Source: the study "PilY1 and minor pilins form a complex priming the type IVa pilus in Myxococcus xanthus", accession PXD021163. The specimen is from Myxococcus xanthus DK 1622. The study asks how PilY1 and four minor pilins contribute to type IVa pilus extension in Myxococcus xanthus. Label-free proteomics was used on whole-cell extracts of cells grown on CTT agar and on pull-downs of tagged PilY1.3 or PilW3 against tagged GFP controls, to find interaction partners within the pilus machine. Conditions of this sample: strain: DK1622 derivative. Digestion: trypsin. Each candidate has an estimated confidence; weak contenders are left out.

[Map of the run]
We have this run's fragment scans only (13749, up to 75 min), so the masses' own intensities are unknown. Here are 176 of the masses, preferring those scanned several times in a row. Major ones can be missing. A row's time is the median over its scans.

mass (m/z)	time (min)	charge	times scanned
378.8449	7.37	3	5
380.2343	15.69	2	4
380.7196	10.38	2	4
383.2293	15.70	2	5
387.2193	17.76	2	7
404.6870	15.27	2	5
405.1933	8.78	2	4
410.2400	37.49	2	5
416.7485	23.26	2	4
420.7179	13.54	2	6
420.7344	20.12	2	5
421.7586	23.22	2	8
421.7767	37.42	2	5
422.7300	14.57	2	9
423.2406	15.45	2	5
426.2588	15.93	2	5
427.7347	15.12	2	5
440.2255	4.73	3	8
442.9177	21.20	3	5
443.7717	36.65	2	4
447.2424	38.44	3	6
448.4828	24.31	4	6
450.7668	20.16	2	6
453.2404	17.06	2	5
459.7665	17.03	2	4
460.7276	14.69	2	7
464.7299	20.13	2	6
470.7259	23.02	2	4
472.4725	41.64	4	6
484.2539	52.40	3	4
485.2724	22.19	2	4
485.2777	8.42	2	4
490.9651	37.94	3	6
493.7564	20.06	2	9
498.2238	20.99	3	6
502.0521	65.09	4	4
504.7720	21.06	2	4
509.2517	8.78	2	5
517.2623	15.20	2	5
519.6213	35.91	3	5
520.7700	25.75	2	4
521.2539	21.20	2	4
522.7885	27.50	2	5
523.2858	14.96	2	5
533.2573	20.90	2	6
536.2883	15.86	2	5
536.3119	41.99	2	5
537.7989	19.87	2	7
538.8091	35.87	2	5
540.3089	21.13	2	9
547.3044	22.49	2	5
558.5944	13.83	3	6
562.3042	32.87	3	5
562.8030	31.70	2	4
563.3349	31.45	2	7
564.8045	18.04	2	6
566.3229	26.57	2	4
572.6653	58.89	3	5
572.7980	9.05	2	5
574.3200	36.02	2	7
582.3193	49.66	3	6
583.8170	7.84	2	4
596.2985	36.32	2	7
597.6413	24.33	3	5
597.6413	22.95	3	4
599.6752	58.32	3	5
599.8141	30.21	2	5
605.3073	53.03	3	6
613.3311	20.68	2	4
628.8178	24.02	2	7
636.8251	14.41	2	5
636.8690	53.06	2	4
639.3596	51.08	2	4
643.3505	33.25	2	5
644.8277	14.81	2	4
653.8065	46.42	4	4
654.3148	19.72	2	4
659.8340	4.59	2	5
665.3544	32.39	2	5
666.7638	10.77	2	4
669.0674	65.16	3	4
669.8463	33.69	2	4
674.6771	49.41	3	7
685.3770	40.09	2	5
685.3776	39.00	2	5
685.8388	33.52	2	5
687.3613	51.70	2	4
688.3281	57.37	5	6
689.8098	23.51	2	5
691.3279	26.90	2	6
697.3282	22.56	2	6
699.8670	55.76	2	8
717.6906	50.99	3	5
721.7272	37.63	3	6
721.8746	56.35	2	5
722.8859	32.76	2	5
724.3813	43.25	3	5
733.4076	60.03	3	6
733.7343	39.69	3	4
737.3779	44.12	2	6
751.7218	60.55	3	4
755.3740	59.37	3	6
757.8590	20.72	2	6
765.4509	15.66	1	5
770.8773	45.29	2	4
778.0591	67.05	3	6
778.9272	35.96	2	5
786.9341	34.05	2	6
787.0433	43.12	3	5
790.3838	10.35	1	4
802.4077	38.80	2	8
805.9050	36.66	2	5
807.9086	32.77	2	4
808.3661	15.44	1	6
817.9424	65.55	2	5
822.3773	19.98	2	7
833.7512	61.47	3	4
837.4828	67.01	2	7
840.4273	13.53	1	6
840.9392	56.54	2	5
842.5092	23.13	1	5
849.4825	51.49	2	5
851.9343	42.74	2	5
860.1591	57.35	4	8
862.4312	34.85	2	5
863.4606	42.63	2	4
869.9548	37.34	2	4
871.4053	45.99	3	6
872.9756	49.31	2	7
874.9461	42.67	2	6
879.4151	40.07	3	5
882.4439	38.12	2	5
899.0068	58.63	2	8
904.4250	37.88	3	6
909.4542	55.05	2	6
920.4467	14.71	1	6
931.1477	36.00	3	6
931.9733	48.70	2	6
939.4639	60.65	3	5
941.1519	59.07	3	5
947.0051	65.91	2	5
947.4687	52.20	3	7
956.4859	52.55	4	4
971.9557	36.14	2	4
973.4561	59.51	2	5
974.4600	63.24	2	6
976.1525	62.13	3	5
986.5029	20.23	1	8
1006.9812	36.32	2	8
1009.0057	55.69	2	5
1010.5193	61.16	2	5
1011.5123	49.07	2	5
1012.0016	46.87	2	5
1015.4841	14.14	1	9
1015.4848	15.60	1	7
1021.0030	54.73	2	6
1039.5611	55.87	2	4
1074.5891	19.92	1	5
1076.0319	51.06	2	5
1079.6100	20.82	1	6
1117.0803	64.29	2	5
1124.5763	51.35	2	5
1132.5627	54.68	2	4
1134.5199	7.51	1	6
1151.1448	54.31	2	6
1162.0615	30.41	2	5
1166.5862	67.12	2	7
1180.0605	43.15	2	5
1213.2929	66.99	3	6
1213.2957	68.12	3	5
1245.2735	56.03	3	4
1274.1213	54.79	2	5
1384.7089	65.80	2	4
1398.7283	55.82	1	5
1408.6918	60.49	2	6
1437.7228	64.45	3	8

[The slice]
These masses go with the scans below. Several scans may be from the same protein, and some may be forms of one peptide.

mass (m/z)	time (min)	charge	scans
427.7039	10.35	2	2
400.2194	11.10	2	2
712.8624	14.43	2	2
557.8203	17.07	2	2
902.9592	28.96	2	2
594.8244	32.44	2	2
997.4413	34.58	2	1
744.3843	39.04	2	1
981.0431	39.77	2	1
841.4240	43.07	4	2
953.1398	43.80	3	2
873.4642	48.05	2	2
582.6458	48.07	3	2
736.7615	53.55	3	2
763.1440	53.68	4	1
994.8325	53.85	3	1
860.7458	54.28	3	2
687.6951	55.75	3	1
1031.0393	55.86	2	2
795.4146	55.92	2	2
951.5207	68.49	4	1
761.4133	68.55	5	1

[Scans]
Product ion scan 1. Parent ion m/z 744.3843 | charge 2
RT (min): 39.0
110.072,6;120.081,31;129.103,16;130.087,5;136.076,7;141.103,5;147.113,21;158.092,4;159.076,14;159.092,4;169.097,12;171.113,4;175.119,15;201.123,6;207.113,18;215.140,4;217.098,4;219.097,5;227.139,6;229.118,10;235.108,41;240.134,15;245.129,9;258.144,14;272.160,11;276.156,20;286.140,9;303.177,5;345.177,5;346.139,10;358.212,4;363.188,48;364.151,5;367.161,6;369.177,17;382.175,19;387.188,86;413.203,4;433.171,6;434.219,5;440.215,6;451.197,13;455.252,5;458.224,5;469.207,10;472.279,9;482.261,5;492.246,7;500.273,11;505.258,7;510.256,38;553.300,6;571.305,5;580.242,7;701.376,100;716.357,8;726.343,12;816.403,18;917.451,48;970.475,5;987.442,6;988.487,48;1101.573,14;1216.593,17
Peptide: TGLDLATDPVAMQR
P(correct): 45%
Not ruled out: TGIDLATDPVAMQR (45%)
Mass alone cannot separate the I and L versions.
Source protein: Hsp70 family protein (HNV28_31390, A0A4Y6CB48)
What each peak is (first sequence):
- 175.119: y1
- 303.177: y2
- 434.219: y3
- 505.258: y4
- 701.376: y6
- 816.403: y7
- 917.451: y8
- 988.487: y9
- 1101.573: y10
- 1216.593: y11
- 159.076: b2
- 272.160: b3
- 387.188: b4
- 500.273: b5
- 571.305: b6
- 158.092: y1-NH3
- 970.475: y9-H2O
- 369.177: b4-H2O
- 482.261: b5-H2O
- 553.300: b6-H2O
- 472.279: a5
- 171.113: int(GL)
- 201.123: int(LD-CO)
- 229.118: int(LD)
- 286.140: int(GLD)
- 413.203: int(TDPV)

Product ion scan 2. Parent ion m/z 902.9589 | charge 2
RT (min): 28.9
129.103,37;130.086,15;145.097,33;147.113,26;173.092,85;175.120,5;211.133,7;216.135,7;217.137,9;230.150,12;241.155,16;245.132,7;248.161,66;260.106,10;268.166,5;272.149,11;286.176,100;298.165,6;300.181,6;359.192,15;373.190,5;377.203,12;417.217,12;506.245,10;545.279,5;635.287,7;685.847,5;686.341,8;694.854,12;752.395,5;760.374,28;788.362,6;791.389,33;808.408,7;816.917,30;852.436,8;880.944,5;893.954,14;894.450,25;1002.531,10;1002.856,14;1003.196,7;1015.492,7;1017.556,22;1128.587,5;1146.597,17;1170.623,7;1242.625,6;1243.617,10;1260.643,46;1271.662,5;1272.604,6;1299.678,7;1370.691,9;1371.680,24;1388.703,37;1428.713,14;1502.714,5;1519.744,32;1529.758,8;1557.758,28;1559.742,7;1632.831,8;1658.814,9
Peptide: TALMQNELIREEETK
P(correct): 99%
Source protein: DUF1302 domain-containing protein (MXAN_2659, Q1D8Z5)
What each peak is:
- 147.113: y1
- 248.161: y2
- 377.203: y3
- 506.245: y4
- 635.287: y5
- 791.389: y6
- 1017.556: y8
- 1146.597: y9
- 1260.643: y10
- 1388.703: y11
- 694.854: y11++
- 1519.744: y12
- 760.374: y12++
- 1632.831: y13
- 816.917: y13++
- 852.436: y14++
- 173.092: b2
- 286.176: b3
- 417.217: b4
- 545.279: b5
- 788.362: b7
- 1170.623: b10
- 1299.678: b11
- 1428.713: b12
- 1557.758: b13
- 1658.814: b14
- 129.103: y1-H2O
- 130.086: y1-NH3
- 230.150: y2-H2O
- 359.192: y3-H2O
- 1128.587: y9-H2O
- 1242.625: y10-H2O
- 1243.617: y10-NH3
- 1370.691: y11-H2O
- 1371.680: y11-NH3
- 685.847: y11-H2O++
- 686.341: y11-NH3++
- 1502.714: y12-NH3
- 808.408: y13-NH3++
- 268.166: b3-H2O
- 145.097: a2
- 1529.758: a13
- 893.954: prec-H2O++
- 894.450: prec-NH3++
- 217.137: int(LM-CO)
- 245.132: int(LM)
- 260.106: int(MQ)
- 373.190: int(LMQ)

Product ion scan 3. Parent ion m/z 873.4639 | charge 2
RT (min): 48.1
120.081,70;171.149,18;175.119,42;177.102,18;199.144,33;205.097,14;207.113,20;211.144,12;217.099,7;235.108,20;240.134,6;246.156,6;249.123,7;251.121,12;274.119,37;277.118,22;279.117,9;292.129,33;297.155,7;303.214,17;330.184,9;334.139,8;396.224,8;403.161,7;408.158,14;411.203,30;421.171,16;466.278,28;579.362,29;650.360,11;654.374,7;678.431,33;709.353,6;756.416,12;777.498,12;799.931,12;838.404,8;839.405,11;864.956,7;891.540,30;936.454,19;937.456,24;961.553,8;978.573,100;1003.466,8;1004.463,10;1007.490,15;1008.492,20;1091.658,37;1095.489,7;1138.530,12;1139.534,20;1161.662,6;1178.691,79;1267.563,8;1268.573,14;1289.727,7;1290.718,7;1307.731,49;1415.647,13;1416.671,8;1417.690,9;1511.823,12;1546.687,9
Peptide: FSGFESLSNVVLYKR
P(correct): 99%
Source protein: DUF1302 domain-containing protein (MXAN_2659, Q1D8Z5)
What each peak is:
- 175.119: y1
- 303.214: y2
- 466.278: y3
- 579.362: y4
- 678.431: y5
- 777.498: y6
- 891.540: y7
- 978.573: y8
- 1091.658: y9
- 1178.691: y10
- 1307.731: y11
- 654.374: y11++
- 1511.823: y13
- 756.416: y13++
- 799.931: y14++
- 235.108: b2
- 292.129: b3
- 961.553: y8-NH3
- 1161.662: y10-NH3
- 1289.727: y11-H2O
- 1290.718: y11-NH3
- 217.099: b2-H2O
- 274.119: b3-H2O
- 207.113: a2
- 864.956: prec-NH3++
- 171.149: int(VV-CO)
- 177.102: int(GF-CO)
- 199.144: int(VV)
- 205.097: int(GF)
- 249.123: int(FE-CO)
- 277.118: int(FE)
- 334.139: int(GFE)
- 421.171: int(SGFE)
- 120.081: imm(F)

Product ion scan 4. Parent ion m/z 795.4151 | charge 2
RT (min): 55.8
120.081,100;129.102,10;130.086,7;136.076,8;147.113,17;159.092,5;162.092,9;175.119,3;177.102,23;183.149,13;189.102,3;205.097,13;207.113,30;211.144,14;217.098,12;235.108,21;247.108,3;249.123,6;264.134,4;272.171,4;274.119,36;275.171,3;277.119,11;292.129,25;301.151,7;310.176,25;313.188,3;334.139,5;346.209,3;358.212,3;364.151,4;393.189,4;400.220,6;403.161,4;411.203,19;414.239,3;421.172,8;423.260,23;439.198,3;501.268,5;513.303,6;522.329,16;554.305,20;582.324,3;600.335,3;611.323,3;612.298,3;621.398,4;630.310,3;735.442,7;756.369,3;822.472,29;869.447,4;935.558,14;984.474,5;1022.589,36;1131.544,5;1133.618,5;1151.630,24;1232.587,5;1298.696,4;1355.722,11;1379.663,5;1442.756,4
Against scan 3, this peptide measures about 156.10 Da lighter. Shared peaks include scan 3's b2 and b3. Moved by the same mass: that scan's y2 to 147.113 (y1 here), y3 to 310.176 (y2 here), y4 to 423.260 (y3 here), y5 to 522.329 (y4 here), y6 to 621.398 (y5 here).
Peptide: FSGFESLSNVVLYK
P(correct): 99%
Source protein: DUF1302 domain-containing protein (MXAN_2659, Q1D8Z5)
What each peak is:
- 147.113: y1
- 310.176: y2
- 423.260: y3
- 522.329: y4
- 621.398: y5
- 735.442: y6
- 822.472: y7
- 935.558: y8
- 1022.589: y9
- 1151.630: y10
- 1298.696: y11
- 1355.722: y12
- 1442.756: y13
- 235.108: b2
- 292.129: b3
- 439.198: b4
- 129.102: y1-H2O
- 130.086: y1-NH3
- 1133.618: y10-H2O
- 217.098: b2-H2O
- 274.119: b3-H2O
- 207.113: a2
- 264.134: a3
- 411.203: a4
- 177.102: int(GF-CO)
- 205.097: int(GF)
- 249.123: int(FE-CO)
- 277.119: int(FE)
- 301.151: int(SNV)
- 313.188: int(NVV)
- 334.139: int(GFE)
- 364.151: int(FES)
- 400.220: int(SNVV)
- 421.172: int(SGFE)
- 120.081: imm(F)
- 136.076: imm(Y)

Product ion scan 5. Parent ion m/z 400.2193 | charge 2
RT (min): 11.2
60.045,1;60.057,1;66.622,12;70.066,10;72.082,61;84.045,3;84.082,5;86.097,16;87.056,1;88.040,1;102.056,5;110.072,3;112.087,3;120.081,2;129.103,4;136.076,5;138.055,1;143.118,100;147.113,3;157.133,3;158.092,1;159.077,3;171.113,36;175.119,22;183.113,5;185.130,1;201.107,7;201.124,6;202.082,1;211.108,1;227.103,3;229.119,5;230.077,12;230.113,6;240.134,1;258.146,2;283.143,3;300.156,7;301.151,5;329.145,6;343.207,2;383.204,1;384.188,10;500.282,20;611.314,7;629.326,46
Peptide: AVEVPER
P(correct): 75%
Source protein: Protease DO family protein (MXAN_0934, Q1DDS8), if the peptide is right
What each peak is:
- 175.119: y1
- 500.282: y4
- 629.326: y5
- 171.113: b2
- 300.156: b3
- 158.092: y1-NH3
- 383.204: y3-H2O
- 384.188: y3-NH3
- 611.314: y5-H2O
- 143.118: a2
- 201.124: int(VE-CO)
- 211.108: int(VE-H2O)
- 227.103: int(PE)
- 229.119: int(VE)
- 70.066: imm(P)
- 72.082: imm(V)
- 84.045: imm(E-H2O)
- 102.056: imm(E)
- 112.087: imm(R-NH3)

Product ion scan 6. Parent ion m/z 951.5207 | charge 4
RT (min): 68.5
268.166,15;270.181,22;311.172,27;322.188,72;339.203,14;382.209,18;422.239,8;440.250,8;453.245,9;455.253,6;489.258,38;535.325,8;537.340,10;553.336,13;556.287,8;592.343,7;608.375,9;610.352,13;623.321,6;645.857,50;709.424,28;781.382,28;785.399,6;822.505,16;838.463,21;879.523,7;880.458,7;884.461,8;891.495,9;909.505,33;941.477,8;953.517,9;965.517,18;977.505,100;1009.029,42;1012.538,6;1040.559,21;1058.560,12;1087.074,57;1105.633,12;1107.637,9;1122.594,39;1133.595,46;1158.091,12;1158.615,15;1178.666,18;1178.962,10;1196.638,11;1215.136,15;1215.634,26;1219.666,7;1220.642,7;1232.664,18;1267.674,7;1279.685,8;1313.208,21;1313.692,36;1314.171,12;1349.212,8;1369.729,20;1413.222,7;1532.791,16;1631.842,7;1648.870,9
Peptide: GLVPGLATLGVEAPVNAAGVSGQIVYHVGVPVGTSVDFR
P(correct): 99%
Source protein: DUF1302 domain-containing protein (MXAN_2659, Q1D8Z5)
What each peak is:
- 322.188: y2
- 623.321: y5
- 781.382: y7
- 880.458: y8
- 977.505: y9
- 489.258: y9++
- 1133.595: y11
- 1232.664: y12
- 1369.729: y13
- 1532.791: y14
- 1631.842: y15
- 965.517: y18++
- 1009.029: y19++
- 1058.560: y20++
- 1087.074: y21++
- 1122.594: y22++
- 1158.091: y23++
- 1215.136: y24++
- 1313.208: y26++
- 1413.222: y28++
- 270.181: b3
- 537.340: b6
- 608.375: b7
- 709.424: b8
- 822.505: b9
- 879.523: b10
- 1107.637: b12
- 1178.666: b13
- 1215.634: y12-NH3
- 268.166: int(PGL)
- 311.172: int(PVN)
- 339.203: int(PGLA)
- 382.209: int(APVN)
- 440.250: int(PGLAT)
- 453.245: int(PVNAA)
- 553.336: int(PGLATL)

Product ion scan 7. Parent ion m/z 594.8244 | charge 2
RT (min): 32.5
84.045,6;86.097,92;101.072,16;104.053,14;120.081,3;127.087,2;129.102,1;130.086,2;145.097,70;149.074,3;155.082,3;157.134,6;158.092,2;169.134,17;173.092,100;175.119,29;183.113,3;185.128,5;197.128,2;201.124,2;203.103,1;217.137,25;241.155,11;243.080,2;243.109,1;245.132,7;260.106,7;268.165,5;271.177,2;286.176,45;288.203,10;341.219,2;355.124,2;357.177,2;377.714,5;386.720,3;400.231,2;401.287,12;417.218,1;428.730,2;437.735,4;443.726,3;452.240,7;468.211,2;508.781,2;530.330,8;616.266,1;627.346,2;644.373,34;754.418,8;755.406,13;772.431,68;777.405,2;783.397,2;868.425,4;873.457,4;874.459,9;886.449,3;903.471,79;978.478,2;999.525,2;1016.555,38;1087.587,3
Relative to scan 2, this peptide measures about 616.27 Da lighter. The peaks in common include that scan's b2, b3 and b4. Shifted by that mass: that scan's y6 to 175.119 (y1 here), y8 to 401.287 (y3 here), y9 to 530.330 (y4 here), y10 to 644.373 (y5 here), y11 to 772.431 (y6 here).
Peptide: TALMQNELIR
P(correct): 99%
Source protein: DUF1302 domain-containing protein (MXAN_2659, Q1D8Z5)
What each peak is:
- 175.119: y1
- 288.203: y2
- 401.287: y3
- 530.330: y4
- 644.373: y5
- 772.431: y6
- 386.720: y6++
- 903.471: y7
- 452.240: y7++
- 1016.555: y8
- 508.781: y8++
- 1087.587: y9
- 173.092: b2
- 286.176: b3
- 417.218: b4
- 158.092: y1-NH3
- 271.177: y2-NH3
- 627.346: y5-NH3
- 754.418: y6-H2O
- 755.406: y6-NH3
- 377.714: y6-H2O++
- 886.449: y7-NH3
- 443.726: y7-NH3++
- 999.525: y8-NH3
- 155.082: b2-H2O
- 268.165: b3-H2O
- 145.097: a2
- 157.134: int(AL-CO)
- 185.128: int(AL)
- 217.137: int(LM-CO)
- 243.109: int(QN)
- 245.132: int(LM)
- 260.106: int(MQ)
- 357.177: int(NEL)
- 84.045: imm(E-H2O)
- 86.097: imm(L/I)
- 101.072: imm(Q)
- 104.053: imm(M)

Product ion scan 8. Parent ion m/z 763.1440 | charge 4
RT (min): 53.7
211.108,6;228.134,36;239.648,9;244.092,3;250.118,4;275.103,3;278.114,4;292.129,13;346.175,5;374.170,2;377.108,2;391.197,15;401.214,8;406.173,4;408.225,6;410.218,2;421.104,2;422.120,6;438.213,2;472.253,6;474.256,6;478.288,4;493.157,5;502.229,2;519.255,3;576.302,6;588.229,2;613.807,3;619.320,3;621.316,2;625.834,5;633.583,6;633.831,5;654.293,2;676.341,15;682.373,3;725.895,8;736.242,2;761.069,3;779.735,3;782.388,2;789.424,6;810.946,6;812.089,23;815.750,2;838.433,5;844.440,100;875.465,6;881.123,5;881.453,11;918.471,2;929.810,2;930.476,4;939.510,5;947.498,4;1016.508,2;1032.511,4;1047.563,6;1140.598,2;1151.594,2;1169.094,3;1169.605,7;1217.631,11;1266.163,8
Peptide: LNYQPPGWSEKEGISLVGFPVSADRFR
P(correct): 99%
Source protein: DUF1302 domain-containing protein (MXAN_2659, Q1D8Z5)
What each peak is:
- 478.288: y3
- 239.648: y3++
- 947.498: y8
- 474.256: y8++
- 1151.594: y10
- 576.302: y10++
- 625.834: y11++
- 682.373: y12++
- 725.895: y13++
- 810.946: y15++
- 875.465: y16++
- 939.510: y17++
- 1047.563: y19++
- 1140.598: y20++
- 1169.094: y21++
- 779.735: y21+++
- 1217.631: y22++
- 812.089: y22+++
- 1266.163: y23++
- 844.440: y23+++
- 228.134: b2
- 391.197: b3
- 519.255: b4
- 930.476: y8-NH3
- 211.108: b2-NH3
- 374.170: b3-NH3
- 502.229: b4-NH3
- 250.118: int(NY-CO)
- 278.114: int(NY)
- 292.129: int(YQ)
- 406.173: int(NYQ)
- 438.213: int(PPGW)
- 1169.605: y21++ isotope

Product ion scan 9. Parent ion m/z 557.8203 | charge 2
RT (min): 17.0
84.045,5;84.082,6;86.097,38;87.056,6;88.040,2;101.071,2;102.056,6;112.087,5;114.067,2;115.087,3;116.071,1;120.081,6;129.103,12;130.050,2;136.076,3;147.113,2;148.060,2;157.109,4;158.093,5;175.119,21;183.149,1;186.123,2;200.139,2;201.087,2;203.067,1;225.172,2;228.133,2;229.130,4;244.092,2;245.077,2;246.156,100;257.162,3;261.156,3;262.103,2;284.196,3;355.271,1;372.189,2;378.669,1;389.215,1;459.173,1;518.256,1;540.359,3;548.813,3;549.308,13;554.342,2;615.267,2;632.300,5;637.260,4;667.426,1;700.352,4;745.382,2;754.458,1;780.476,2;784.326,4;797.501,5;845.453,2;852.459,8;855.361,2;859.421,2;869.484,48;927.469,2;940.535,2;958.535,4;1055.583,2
Peptide: RLGVQLSDAR
P(correct): 99%
Source protein: Protease DO family protein (MXAN_0934, Q1DDS8)
What each peak is:
- 175.119: y1
- 246.156: y2
- 845.453: y8
- 958.535: y9
- 554.342: b5
- 667.426: b6
- 754.458: b7
- 869.484: b8
- 157.109: y1-H2O
- 158.093: y1-NH3
- 229.130: y2-NH3
- 852.459: b8-NH3
- 548.813: prec-H2O++
- 549.308: prec-NH3++
- 200.139: int(VQ-CO)
- 203.067: int(SD)
- 228.133: int(VQ)
- 84.045: imm(Q-NH3)
- 86.097: imm(L/I)
- 88.040: imm(D)
- 101.071: imm(Q)
- 112.087: imm(R-NH3)
Further peaks fit a co-eluting peptide: IKAEEEININEQNK (3+, m/z 557.96): y1 147.113, y2 261.156, y3 389.215, y4 518.256, y5 632.300, b6 700.352, y6 745.382

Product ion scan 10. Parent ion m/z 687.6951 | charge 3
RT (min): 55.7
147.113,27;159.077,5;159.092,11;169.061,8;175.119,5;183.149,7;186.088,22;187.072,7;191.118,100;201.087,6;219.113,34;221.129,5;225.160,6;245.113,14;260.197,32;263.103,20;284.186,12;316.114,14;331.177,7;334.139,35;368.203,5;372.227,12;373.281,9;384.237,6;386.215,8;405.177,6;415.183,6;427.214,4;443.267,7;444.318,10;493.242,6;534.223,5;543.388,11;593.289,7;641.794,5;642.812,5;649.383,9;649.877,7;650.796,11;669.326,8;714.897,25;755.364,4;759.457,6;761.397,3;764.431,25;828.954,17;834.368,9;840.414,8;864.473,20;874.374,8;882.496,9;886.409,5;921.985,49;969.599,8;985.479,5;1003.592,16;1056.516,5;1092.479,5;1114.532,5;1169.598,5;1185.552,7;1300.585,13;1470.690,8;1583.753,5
Peptide: AFDAEVMGRDPLTDVALLK
P(correct): 99%
Source protein: Protease DO family protein (MXAN_0934, Q1DDS8)
What each peak is:
- 147.113: y1
- 260.197: y2
- 373.281: y3
- 444.318: y4
- 543.388: y5
- 759.457: y7
- 969.599: y9
- 649.383: y12++
- 714.897: y13++
- 764.431: y14++
- 828.954: y15++
- 864.473: y16++
- 921.985: y17++
- 219.113: b2
- 334.139: b3
- 405.177: b4
- 534.223: b5
- 1092.479: b10
- 642.812: b12-H2O++
- 191.118: a2
- 159.077: int(DA-CO)
- 187.072: int(DA)
- 201.087: int(AE)
- 263.103: int(FD)
- 316.114: int(DAE)
- 415.183: int(DAEV)

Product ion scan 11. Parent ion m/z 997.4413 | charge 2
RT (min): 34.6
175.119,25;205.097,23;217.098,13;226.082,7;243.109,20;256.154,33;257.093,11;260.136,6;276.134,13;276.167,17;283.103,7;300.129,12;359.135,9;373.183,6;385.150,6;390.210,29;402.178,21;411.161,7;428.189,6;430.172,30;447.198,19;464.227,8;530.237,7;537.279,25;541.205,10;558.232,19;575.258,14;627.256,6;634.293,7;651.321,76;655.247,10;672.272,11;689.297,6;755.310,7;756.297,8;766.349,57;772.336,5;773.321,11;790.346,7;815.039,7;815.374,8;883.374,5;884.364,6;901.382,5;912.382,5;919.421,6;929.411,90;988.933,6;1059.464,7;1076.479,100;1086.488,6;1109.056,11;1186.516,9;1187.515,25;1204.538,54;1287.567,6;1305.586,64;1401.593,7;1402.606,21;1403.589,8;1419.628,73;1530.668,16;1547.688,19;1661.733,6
Peptide: FGAGNQNTQFYDNFNTR
P(correct): 99%
Source protein: DUF1302 domain-containing protein (MXAN_2659, Q1D8Z5)
What each peak is:
- 175.119: y1
- 276.167: y2
- 390.210: y3
- 537.279: y4
- 651.321: y5
- 766.349: y6
- 929.411: y7
- 1076.479: y8
- 1204.538: y9
- 1305.586: y10
- 1419.628: y11
- 1547.688: y12
- 1661.733: y13
- 205.097: b2
- 276.134: b3
- 447.198: b5
- 575.258: b6
- 689.297: b7
- 790.346: b8
- 373.183: y3-NH3
- 634.293: y5-NH3
- 912.382: y7-NH3
- 1187.515: y9-NH3
- 1287.567: y10-H2O
- 1402.606: y11-NH3
- 1530.668: y12-NH3
- 430.172: b5-NH3
- 558.232: b6-NH3
- 672.272: b7-NH3
- 772.336: b8-H2O
- 773.321: b8-NH3
- 901.382: b9-NH3
- 988.933: prec-NH3++
- 243.109: int(NQ)
- 300.129: int(GNQ)

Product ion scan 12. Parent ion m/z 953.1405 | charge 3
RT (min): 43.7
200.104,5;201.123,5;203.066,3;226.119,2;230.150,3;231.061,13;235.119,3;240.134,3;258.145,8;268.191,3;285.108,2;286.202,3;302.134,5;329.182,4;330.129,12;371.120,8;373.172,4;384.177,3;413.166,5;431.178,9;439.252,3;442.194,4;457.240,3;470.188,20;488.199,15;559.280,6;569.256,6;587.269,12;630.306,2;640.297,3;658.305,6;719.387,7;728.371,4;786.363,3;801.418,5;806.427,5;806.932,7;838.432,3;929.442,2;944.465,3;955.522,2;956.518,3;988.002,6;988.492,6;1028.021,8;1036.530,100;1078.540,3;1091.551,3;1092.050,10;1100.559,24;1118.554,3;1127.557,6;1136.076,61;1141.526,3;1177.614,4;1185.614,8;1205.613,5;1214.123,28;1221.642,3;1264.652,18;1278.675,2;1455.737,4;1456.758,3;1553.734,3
Peptide: DDVTGVAQPSFERPHALGFNTMLQAR
P(correct): 90%
Source protein: DUF1302 domain-containing protein (MXAN_2659, Q1D8Z5)
What each peak is:
- 719.387: y6
- 1221.642: y11
- 806.427: y14++
- 988.002: y17++
- 1036.530: y18++
- 1100.559: y19++
- 1136.076: y20++
- 1185.614: y21++
- 1214.123: y22++
- 1264.652: y23++
- 231.061: b2
- 330.129: b3
- 431.178: b4
- 488.199: b5
- 587.269: b6
- 658.305: b7
- 786.363: b8
- 1028.021: y18-NH3++
- 1091.551: y19-H2O++
- 1092.050: y19-NH3++
- 1127.557: y20-NH3++
- 1205.613: y22-NH3++
- 413.166: b4-H2O
- 470.188: b5-H2O
- 569.256: b6-H2O
- 640.297: b7-H2O
- 203.066: a2
- 302.134: a3
- 630.306: a7
- 200.104: int(AQ)
- 201.123: int(VT)
- 226.119: int(QP)
- 235.119: int(PH)
- 240.134: int(VTG-H2O)
- 258.145: int(VTG)
- 329.182: int(TGVA)
- 373.172: int(DVTG)
- 806.932: y14++ isotope

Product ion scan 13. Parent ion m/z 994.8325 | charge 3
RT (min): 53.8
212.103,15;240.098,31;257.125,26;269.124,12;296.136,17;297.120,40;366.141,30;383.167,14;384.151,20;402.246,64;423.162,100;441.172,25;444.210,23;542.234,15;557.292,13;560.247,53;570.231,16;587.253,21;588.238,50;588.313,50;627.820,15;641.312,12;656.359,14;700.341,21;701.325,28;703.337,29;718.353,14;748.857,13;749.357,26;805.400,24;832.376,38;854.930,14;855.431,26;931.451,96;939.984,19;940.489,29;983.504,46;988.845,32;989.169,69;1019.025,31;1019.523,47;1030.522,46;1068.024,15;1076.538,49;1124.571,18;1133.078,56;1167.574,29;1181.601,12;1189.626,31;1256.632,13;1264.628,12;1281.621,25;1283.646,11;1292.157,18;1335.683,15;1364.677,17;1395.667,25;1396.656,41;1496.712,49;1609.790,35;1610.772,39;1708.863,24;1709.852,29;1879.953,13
Peptide: QGAGSGFIIDASGIVLTNNHVVEDADQVR
P(correct): 99%
Source protein: Protease DO family protein (MXAN_0934, Q1DDS8)
What each peak is:
- 402.246: y3
- 588.313: y5
- 703.337: y6
- 832.376: y7
- 931.451: y8
- 1030.522: y9
- 1167.574: y10
- 1281.621: y11
- 641.312: y11++
- 1395.667: y12
- 1496.712: y13
- 748.857: y13++
- 1609.790: y14
- 805.400: y14++
- 1708.863: y15
- 854.930: y15++
- 939.984: y17++
- 983.504: y18++
- 1019.025: y19++
- 1076.538: y20++
- 1133.078: y21++
- 1189.626: y22++
- 257.125: b3
- 718.353: b8
- 1068.024: y20-NH3++
- 1124.571: y21-NH3++
- 240.098: b3-NH3
- 296.136: b4-H2O
- 297.120: b4-NH3
- 383.167: b5-H2O
- 384.151: b5-NH3
- 441.172: b6-NH3
- 587.253: b7-H2O
- 588.238: b7-NH3
- 700.341: b8-H2O
- 701.325: b8-NH3
- 1256.632: b14-H2O
- 988.845: prec-H2O+++
- 989.169: prec-NH3+++
- 855.431: y15++ isotope
- 940.489: y17++ isotope
- 1019.523: y19++ isotope
- 1709.852: y15 isotope

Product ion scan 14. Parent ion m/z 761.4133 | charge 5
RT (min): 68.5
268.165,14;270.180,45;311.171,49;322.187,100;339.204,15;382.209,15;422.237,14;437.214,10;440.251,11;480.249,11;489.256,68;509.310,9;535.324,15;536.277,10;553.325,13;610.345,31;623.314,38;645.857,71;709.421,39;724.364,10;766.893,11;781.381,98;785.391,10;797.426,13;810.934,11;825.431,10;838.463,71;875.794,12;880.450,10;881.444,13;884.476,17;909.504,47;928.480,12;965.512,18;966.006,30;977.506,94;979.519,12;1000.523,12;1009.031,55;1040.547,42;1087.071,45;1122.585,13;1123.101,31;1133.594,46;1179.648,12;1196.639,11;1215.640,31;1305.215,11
Same neutral mass as scan 6, at another charge and at about the same time. Shared peaks include scan 6's y8, y9, y9++, y11, y18++, y19++, y21++ and y22++.
Peptide: GLVPGLATLGVEAPVNAAGVSGQIVYHVGVPVGTSVDFR
P(correct): 90%
Source protein: DUF1302 domain-containing protein (MXAN_2659, Q1D8Z5)
What each peak is:
- 322.187: y2
- 437.214: y3
- 536.277: y4
- 623.314: y5
- 724.364: y6
- 781.381: y7
- 880.450: y8
- 977.506: y9
- 489.256: y9++
- 1133.594: y11
- 766.893: y14++
- 965.512: y18++
- 1009.031: y19++
- 1087.071: y21++
- 1122.585: y22++
- 875.794: y26+++
- 270.180: b3
- 709.421: b8
- 480.249: y9-H2O++
- 1215.640: y12-NH3
- 928.480: y17-NH3++
- 1000.523: y19-NH3++
- 268.165: int(PGL)
- 311.171: int(PVN)
- 339.204: int(PGLA)
- 382.209: int(APVN)
- 440.251: int(PGLAT)
- 966.006: y18++ isotope

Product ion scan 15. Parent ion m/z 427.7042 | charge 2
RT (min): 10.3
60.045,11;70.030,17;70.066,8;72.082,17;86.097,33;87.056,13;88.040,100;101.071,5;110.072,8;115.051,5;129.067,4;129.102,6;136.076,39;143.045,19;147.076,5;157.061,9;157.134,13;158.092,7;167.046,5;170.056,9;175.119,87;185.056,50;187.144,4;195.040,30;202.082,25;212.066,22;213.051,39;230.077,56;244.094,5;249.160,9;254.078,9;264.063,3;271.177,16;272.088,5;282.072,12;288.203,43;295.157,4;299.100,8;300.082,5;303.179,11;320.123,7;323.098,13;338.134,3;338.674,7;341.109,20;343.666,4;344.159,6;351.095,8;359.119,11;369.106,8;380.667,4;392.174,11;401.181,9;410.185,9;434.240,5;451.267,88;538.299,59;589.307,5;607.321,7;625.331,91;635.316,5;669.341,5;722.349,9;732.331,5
Peptide: DNSSYIR
P(correct): 99%
Source protein: DUF1302 domain-containing protein (MXAN_2659, Q1D8Z5)
What each peak is:
- 175.119: y1
- 288.203: y2
- 451.267: y3
- 538.299: y4
- 625.331: y5
- 230.077: b2
- 158.092: y1-NH3
- 271.177: y2-NH3
- 434.240: y3-NH3
- 607.321: y5-H2O
- 722.349: y6-NH3
- 212.066: b2-H2O
- 213.051: b2-NH3
- 299.100: b3-H2O
- 300.082: b3-NH3
- 88.040: a1
- 202.082: a2
- 320.123: int(SSY-H2O)
- 338.134: int(SSY)
- 60.045: imm(S)
- 86.097: imm(L/I)
- 87.056: imm(N)
- 136.076: imm(Y)

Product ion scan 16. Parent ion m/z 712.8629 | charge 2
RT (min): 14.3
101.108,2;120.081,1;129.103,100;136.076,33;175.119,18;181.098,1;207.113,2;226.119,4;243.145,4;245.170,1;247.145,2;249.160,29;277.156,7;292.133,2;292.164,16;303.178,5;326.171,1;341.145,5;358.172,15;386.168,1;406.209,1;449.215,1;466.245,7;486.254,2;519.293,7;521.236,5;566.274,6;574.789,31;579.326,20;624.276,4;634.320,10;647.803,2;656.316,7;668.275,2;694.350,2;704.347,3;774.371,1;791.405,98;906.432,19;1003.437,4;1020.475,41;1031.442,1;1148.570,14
Peptide: LYKNDPDIYQR
P(correct): 99%
Source protein: DUF1302 domain-containing protein (MXAN_2659, Q1D8Z5)
What each peak is:
- 175.119: y1
- 303.178: y2
- 466.245: y3
- 579.326: y4
- 694.350: y5
- 791.405: y6
- 906.432: y7
- 1020.475: y8
- 1148.570: y9
- 574.789: y9++
- 656.316: y10++
- 277.156: b2
- 519.293: b4
- 634.320: b5
- 449.215: y3-NH3
- 774.371: y6-NH3
- 566.274: y9-NH3++
- 647.803: y10-NH3++
- 249.160: a2
- 704.347: prec-NH3++
- 243.145: int(KN)
- 292.164: int(YK)
- 326.171: int(PDI)
- 358.172: int(KND)
- 406.209: int(YKN)
- 521.236: int(YKND)
- 101.108: imm(K)
- 136.076: imm(Y)

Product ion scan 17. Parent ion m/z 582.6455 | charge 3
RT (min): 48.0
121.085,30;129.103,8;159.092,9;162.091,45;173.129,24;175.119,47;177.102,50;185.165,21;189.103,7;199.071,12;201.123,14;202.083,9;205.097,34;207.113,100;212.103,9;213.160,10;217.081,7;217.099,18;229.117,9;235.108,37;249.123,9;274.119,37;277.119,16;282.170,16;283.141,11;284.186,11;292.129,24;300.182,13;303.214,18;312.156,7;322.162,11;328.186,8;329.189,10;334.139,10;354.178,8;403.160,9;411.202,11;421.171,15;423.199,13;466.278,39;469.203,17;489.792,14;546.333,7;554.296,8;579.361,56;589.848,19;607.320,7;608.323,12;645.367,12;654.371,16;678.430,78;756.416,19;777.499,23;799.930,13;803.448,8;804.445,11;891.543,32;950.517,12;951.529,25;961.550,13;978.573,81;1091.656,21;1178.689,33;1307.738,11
The same neutral mass as scan 3, at another charge and at about the same time. Shared peaks include that scan's y7, y8, y9, y10, y11, y11++, y13++ and y14++.
Peptide: FSGFESLSNVVLYKR
P(correct): 99%
Source protein: DUF1302 domain-containing protein (MXAN_2659, Q1D8Z5)
What each peak is:
- 175.119: y1
- 303.214: y2
- 466.278: y3
- 579.361: y4
- 678.430: y5
- 777.499: y6
- 891.543: y7
- 978.573: y8
- 489.792: y8++
- 1091.656: y9
- 546.333: y9++
- 1178.689: y10
- 589.848: y10++
- 1307.738: y11
- 654.371: y11++
- 756.416: y13++
- 799.930: y14++
- 235.108: b2
- 292.129: b3
- 961.550: y8-NH3
- 645.367: y11-H2O++
- 217.099: b2-H2O
- 274.119: b3-H2O
- 207.113: a2
- 173.129: int(SL-CO)
- 177.102: int(GF-CO)
- 185.165: int(VL-CO)
- 199.071: int(ES-H2O)
- 201.123: int(SL)
- 202.083: int(SN)
- 205.097: int(GF)
- 213.160: int(VL)
- 217.081: int(ES)
- 249.123: int(FE-CO)
- 277.119: int(FE)
- 334.139: int(GFE)
- 421.171: int(SGFE)

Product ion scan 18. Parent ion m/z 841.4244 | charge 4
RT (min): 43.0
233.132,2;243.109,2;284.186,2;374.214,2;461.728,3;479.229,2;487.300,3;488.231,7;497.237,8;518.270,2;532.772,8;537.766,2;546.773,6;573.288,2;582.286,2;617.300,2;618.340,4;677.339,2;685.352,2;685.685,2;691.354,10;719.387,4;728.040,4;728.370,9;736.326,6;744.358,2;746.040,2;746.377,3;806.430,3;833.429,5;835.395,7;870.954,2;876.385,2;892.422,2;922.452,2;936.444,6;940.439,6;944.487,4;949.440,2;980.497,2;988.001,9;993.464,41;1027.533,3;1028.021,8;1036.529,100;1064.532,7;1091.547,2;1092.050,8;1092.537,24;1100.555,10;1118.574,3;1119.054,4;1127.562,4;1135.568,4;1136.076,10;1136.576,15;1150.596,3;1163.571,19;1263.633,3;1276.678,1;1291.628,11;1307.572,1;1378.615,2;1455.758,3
Relative to scan 12, this peptide measures about 505.27 Da heavier. Recurring here: that scan's y6, y14++, y17++, y18++, y19++ and y20++. Shifted by that mass: that scan's b2 to 736.326 (b6 here), b3 to 835.395 (b7 here), b4 to 936.444 (b8 here), b5 to 993.464 (b9 here), b6 to 1092.537 (b10 here).
Peptide: TTFRDDVTGVAQPSFERPHALGFNTMLQAR
P(correct): 99%
Source protein: DUF1302 domain-containing protein (MXAN_2659, Q1D8Z5)
What each peak is:
- 374.214: y3
- 487.300: y4
- 618.340: y5
- 719.387: y6
- 833.429: y7
- 980.497: y8
- 1150.596: y10
- 1455.758: y13
- 806.430: y14++
- 870.954: y15++
- 944.487: y16++
- 988.001: y17++
- 1036.529: y18++
- 691.354: y18+++
- 1100.555: y19++
- 1136.076: y20++
- 736.326: b6
- 835.395: b7
- 936.444: b8
- 993.464: b9
- 497.237: b9++
- 1092.537: b10
- 546.773: b10++
- 1163.571: b11
- 582.286: b11++
- 1291.628: b12
- 1027.533: y18-H2O++
- 1028.021: y18-NH3++
- 1091.547: y19-H2O++
- 1092.050: y19-NH3++
- 1127.562: y20-NH3++
- 488.231: b9-H2O++
- 537.766: b10-H2O++
- 573.288: b11-H2O++
- 1064.532: a10
- 1135.568: a11
- 1263.633: a12
- 617.300: int(PSFER)
- 1136.576: y20++ isotope

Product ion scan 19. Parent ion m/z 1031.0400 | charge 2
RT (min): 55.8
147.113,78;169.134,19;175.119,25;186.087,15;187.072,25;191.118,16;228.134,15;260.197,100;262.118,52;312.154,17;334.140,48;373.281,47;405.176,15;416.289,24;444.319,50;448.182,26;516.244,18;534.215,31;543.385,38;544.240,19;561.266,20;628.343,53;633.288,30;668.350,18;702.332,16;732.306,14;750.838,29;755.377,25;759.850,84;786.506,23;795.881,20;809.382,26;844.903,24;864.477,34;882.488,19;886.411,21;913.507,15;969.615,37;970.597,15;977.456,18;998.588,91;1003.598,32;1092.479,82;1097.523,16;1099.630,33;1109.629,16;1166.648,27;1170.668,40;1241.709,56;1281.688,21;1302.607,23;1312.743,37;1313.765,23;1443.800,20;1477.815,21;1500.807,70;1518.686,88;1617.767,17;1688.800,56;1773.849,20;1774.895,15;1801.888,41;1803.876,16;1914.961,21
The same neutral mass as scan 10, at another charge and at about the same time. Recurring here: scan 10's b10, y1, y2, y3, y4, y5, y9 and y16++.
Peptide: AFDAEVMGRDPLTDVALLK
P(correct): 99%
Source protein: Protease DO family protein (MXAN_0934, Q1DDS8)
What each peak is:
- 147.113: y1
- 260.197: y2
- 373.281: y3
- 444.319: y4
- 543.385: y5
- 969.615: y9
- 864.477: y16++
- 334.140: b3
- 405.176: b4
- 534.215: b5
- 633.288: b6
- 977.456: b9
- 1092.479: b10
- 1302.607: b12
- 702.332: b13++
- 1518.686: b14
- 759.850: b14++
- 1617.767: b15
- 809.382: b15++
- 1688.800: b16
- 844.903: b16++
- 1801.888: b17
- 1914.961: b18
- 750.838: b14-H2O++
- 191.118: a2
Further peaks fit a co-eluting peptide: GEFNIGMAAATPDGLTVAVVK (2+, m/z 1031.04): b2 187.072, y4 416.289, b4 448.182, b5 561.266, y8 786.506, y10 998.588, y11 1099.630, y12 1170.668, y13 1241.709, y14 1312.743, y16 1500.807

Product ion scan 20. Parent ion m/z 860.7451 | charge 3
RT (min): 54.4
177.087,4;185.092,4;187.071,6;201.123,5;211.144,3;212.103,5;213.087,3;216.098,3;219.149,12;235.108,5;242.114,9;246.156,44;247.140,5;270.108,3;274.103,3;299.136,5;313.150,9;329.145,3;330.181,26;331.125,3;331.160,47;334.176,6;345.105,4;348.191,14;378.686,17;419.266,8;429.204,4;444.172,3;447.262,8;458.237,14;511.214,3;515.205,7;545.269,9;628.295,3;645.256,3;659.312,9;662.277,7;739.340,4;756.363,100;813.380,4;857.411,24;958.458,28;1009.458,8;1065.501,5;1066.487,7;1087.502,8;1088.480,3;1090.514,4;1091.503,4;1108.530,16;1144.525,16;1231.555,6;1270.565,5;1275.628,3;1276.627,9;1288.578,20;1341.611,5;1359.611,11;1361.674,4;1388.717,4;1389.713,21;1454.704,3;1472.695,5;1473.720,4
Peptide: LSFVFADDNVLAGSGETTPNSPDAR
P(correct): 99%
Source protein: DUF1302 domain-containing protein (MXAN_2659, Q1D8Z5)
What each peak is:
- 246.156: y2
- 458.237: y4
- 545.269: y5
- 659.312: y6
- 756.363: y7
- 378.686: y7++
- 857.411: y8
- 958.458: y9
- 1087.502: y10
- 1144.525: y11
- 1231.555: y12
- 1288.578: y13
- 1359.611: y14
- 1472.695: y15
- 201.123: b2
- 348.191: b3
- 447.262: b4
- 1009.458: b9
- 1108.530: b10
- 739.340: y7-NH3
- 1270.565: y13-H2O
- 1341.611: y14-H2O
- 330.181: b3-H2O
- 1090.514: b10-H2O
- 1091.503: b10-NH3
- 1275.628: b12-NH3
- 419.266: a4
- 185.092: int(SP)
- 187.071: int(AD)
- 212.103: int(PN)
- 213.087: int(PD)
- 216.098: int(AGS)
- 235.108: int(SF)
- 274.103: int(SGE)
- 299.136: int(PNS)
- 313.150: int(TPN)
- 329.145: int(DNV)
- 331.125: int(GSGE)
- 334.176: int(SFV)
- 345.105: int(DDN)
- 444.172: int(DDNV)
- 511.214: int(PNSPD)

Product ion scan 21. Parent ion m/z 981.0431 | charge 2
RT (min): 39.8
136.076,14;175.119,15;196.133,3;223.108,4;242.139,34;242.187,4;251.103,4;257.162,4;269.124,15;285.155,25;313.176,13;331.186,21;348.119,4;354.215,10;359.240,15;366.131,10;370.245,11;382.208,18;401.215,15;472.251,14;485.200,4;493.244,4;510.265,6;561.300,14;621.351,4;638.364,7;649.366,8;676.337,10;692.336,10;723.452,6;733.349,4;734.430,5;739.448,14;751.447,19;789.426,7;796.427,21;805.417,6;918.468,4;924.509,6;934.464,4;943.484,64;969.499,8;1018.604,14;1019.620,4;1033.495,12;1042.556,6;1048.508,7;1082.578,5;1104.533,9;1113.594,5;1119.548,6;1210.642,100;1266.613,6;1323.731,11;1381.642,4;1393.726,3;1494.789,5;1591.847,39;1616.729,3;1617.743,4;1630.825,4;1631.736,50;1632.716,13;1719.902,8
Peptide: LKGAPGNLPAVPLGDSDALR
P(correct): 99%
Source protein: Protease DO family protein (MXAN_0934, Q1DDS8)
What each peak is:
- 175.119: y1
- 359.240: y3
- 561.300: y5
- 733.349: y7
- 943.484: y9
- 1042.556: y10
- 1113.594: y11
- 1210.642: y12
- 1323.731: y13
- 1494.789: y15
- 1591.847: y16
- 796.427: y16++
- 1719.902: y18
- 924.509: y19++
- 242.187: b2
- 370.245: b4
- 638.364: b7
- 751.447: b8
- 1018.604: b11
- 723.452: a8
- 257.162: int(KGA)
- 269.124: int(PGN)
- 285.155: int(GNL)
- 354.215: int(KGAP)
- 382.208: int(PGNL)

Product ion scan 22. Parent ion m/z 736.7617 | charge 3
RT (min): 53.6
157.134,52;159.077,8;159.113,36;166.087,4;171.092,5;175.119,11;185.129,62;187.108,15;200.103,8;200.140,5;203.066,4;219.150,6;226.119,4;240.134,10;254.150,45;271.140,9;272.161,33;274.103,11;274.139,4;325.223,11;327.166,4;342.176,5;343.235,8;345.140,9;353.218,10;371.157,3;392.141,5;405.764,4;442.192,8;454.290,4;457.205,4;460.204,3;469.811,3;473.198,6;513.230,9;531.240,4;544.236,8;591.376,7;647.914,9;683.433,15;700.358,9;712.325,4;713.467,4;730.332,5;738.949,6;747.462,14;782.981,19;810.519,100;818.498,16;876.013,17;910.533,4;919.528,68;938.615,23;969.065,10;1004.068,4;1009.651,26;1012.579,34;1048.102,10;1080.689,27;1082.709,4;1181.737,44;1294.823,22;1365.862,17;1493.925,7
Peptide: IASVSDAAQALTAAKPGAALLLR
P(correct): 99%
Source protein: Protease DO family protein (MXAN_0934, Q1DDS8)
What each peak is:
- 175.119: y1
- 713.467: y7
- 810.519: y8
- 405.764: y8++
- 938.615: y9
- 469.811: y9++
- 1009.651: y10
- 1080.689: y11
- 1181.737: y12
- 591.376: y12++
- 1294.823: y13
- 647.914: y13++
- 1365.862: y14
- 683.433: y14++
- 1493.925: y15
- 747.462: y15++
- 782.981: y16++
- 818.498: y17++
- 876.013: y18++
- 919.528: y19++
- 969.065: y20++
- 1012.579: y21++
- 1048.102: y22++
- 185.129: b2
- 272.161: b3
- 738.949: y15-NH3++
- 1004.068: y21-NH3++
- 254.150: b3-H2O
- 353.218: b4-H2O
- 157.134: a2
- 159.077: int(AS)
- 159.113: int(SV-CO)
- 187.108: int(SV)
- 200.103: int(AQ)
- 200.140: int(AK)
- 203.066: int(SD)
- 226.119: int(PGA)
- 271.140: int(AAQ)
- 274.103: int(SDA)
- 274.139: int(SVS)
- 342.176: int(AAQA)
- 345.140: int(SDAA)

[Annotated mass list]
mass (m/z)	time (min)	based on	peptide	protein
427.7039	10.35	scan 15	DNSSYIR	DUF1302 domain-containing protein (Q1D8Z5)
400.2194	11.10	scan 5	AVEVPER (uncertain)	Protease DO family protein (Q1DDS8), if the peptide is right
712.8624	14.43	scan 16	LYKNDPDIYQR	DUF1302 domain-containing protein (Q1D8Z5)
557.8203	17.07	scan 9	RLGVQLSDAR	Protease DO family protein (Q1DDS8)
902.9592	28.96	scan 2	TALMQNELIREEETK	DUF1302 domain-containing protein (Q1D8Z5)
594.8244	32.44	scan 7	TALMQNELIR	DUF1302 domain-containing protein (Q1D8Z5)
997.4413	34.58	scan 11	FGAGNQNTQFYDNFNTR	DUF1302 domain-containing protein (Q1D8Z5)
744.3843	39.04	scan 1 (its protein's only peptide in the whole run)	TGLDLATDPVAMQR (I or L uncertain)	Hsp70 family protein (A0A4Y6CB48) (rests on one peptide)
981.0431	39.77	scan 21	LKGAPGNLPAVPLGDSDALR	Protease DO family protein (Q1DDS8)
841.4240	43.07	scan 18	TTFRDDVTGVAQPSFERPHALGFNTMLQAR	DUF1302 domain-containing protein (Q1D8Z5)
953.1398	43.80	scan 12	DDVTGVAQPSFERPHALGFNTMLQAR	DUF1302 domain-containing protein (Q1D8Z5)
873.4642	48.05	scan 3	FSGFESLSNVVLYKR	DUF1302 domain-containing protein (Q1D8Z5)
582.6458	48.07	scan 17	FSGFESLSNVVLYKR	DUF1302 domain-containing protein (Q1D8Z5)
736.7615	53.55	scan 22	IASVSDAAQALTAAKPGAALLLR	Protease DO family protein (Q1DDS8)
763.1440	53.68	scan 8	LNYQPPGWSEKEGISLVGFPVSADRFR	DUF1302 domain-containing protein (Q1D8Z5)
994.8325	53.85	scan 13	QGAGSGFIIDASGIVLTNNHVVEDADQVR	Protease DO family protein (Q1DDS8)
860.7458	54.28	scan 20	LSFVFADDNVLAGSGETTPNSPDAR	DUF1302 domain-containing protein (Q1D8Z5)
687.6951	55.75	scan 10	AFDAEVMGRDPLTDVALLK	Protease DO family protein (Q1DDS8)
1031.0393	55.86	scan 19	AFDAEVMGRDPLTDVALLK	Protease DO family protein (Q1DDS8)
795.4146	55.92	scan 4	FSGFESLSNVVLYK	DUF1302 domain-containing protein (Q1D8Z5)
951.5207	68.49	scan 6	GLVPGLATLGVEAPVNAAGVSGQIVYHVGVPVGTSVDFR	DUF1302 domain-containing protein (Q1D8Z5)
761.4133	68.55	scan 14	GLVPGLATLGVEAPVNAAGVSGQIVYHVGVPVGTSVDFR	DUF1302 domain-containing protein (Q1D8Z5)

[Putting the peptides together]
- Scans 2, 3, 4, 6, 7, 8, 11, 12, 14, 15, 16, 17, 18 and 20: 12 peptides of DUF1302 domain-containing protein (MXAN_2659, Q1D8Z5). These scans cover residues 29-85, 115-148, 192-206, 233-282 and 481-510 of its 511 residues.
- Scans 9, 10, 13, 19, 21 and 22: 5 peptides of Protease DO family protein (MXAN_0934, Q1DDS8). These scans cover residues 127-155, 163-201, 416-425 and 459-481 of its 500 residues. Scan 5 may belong here too.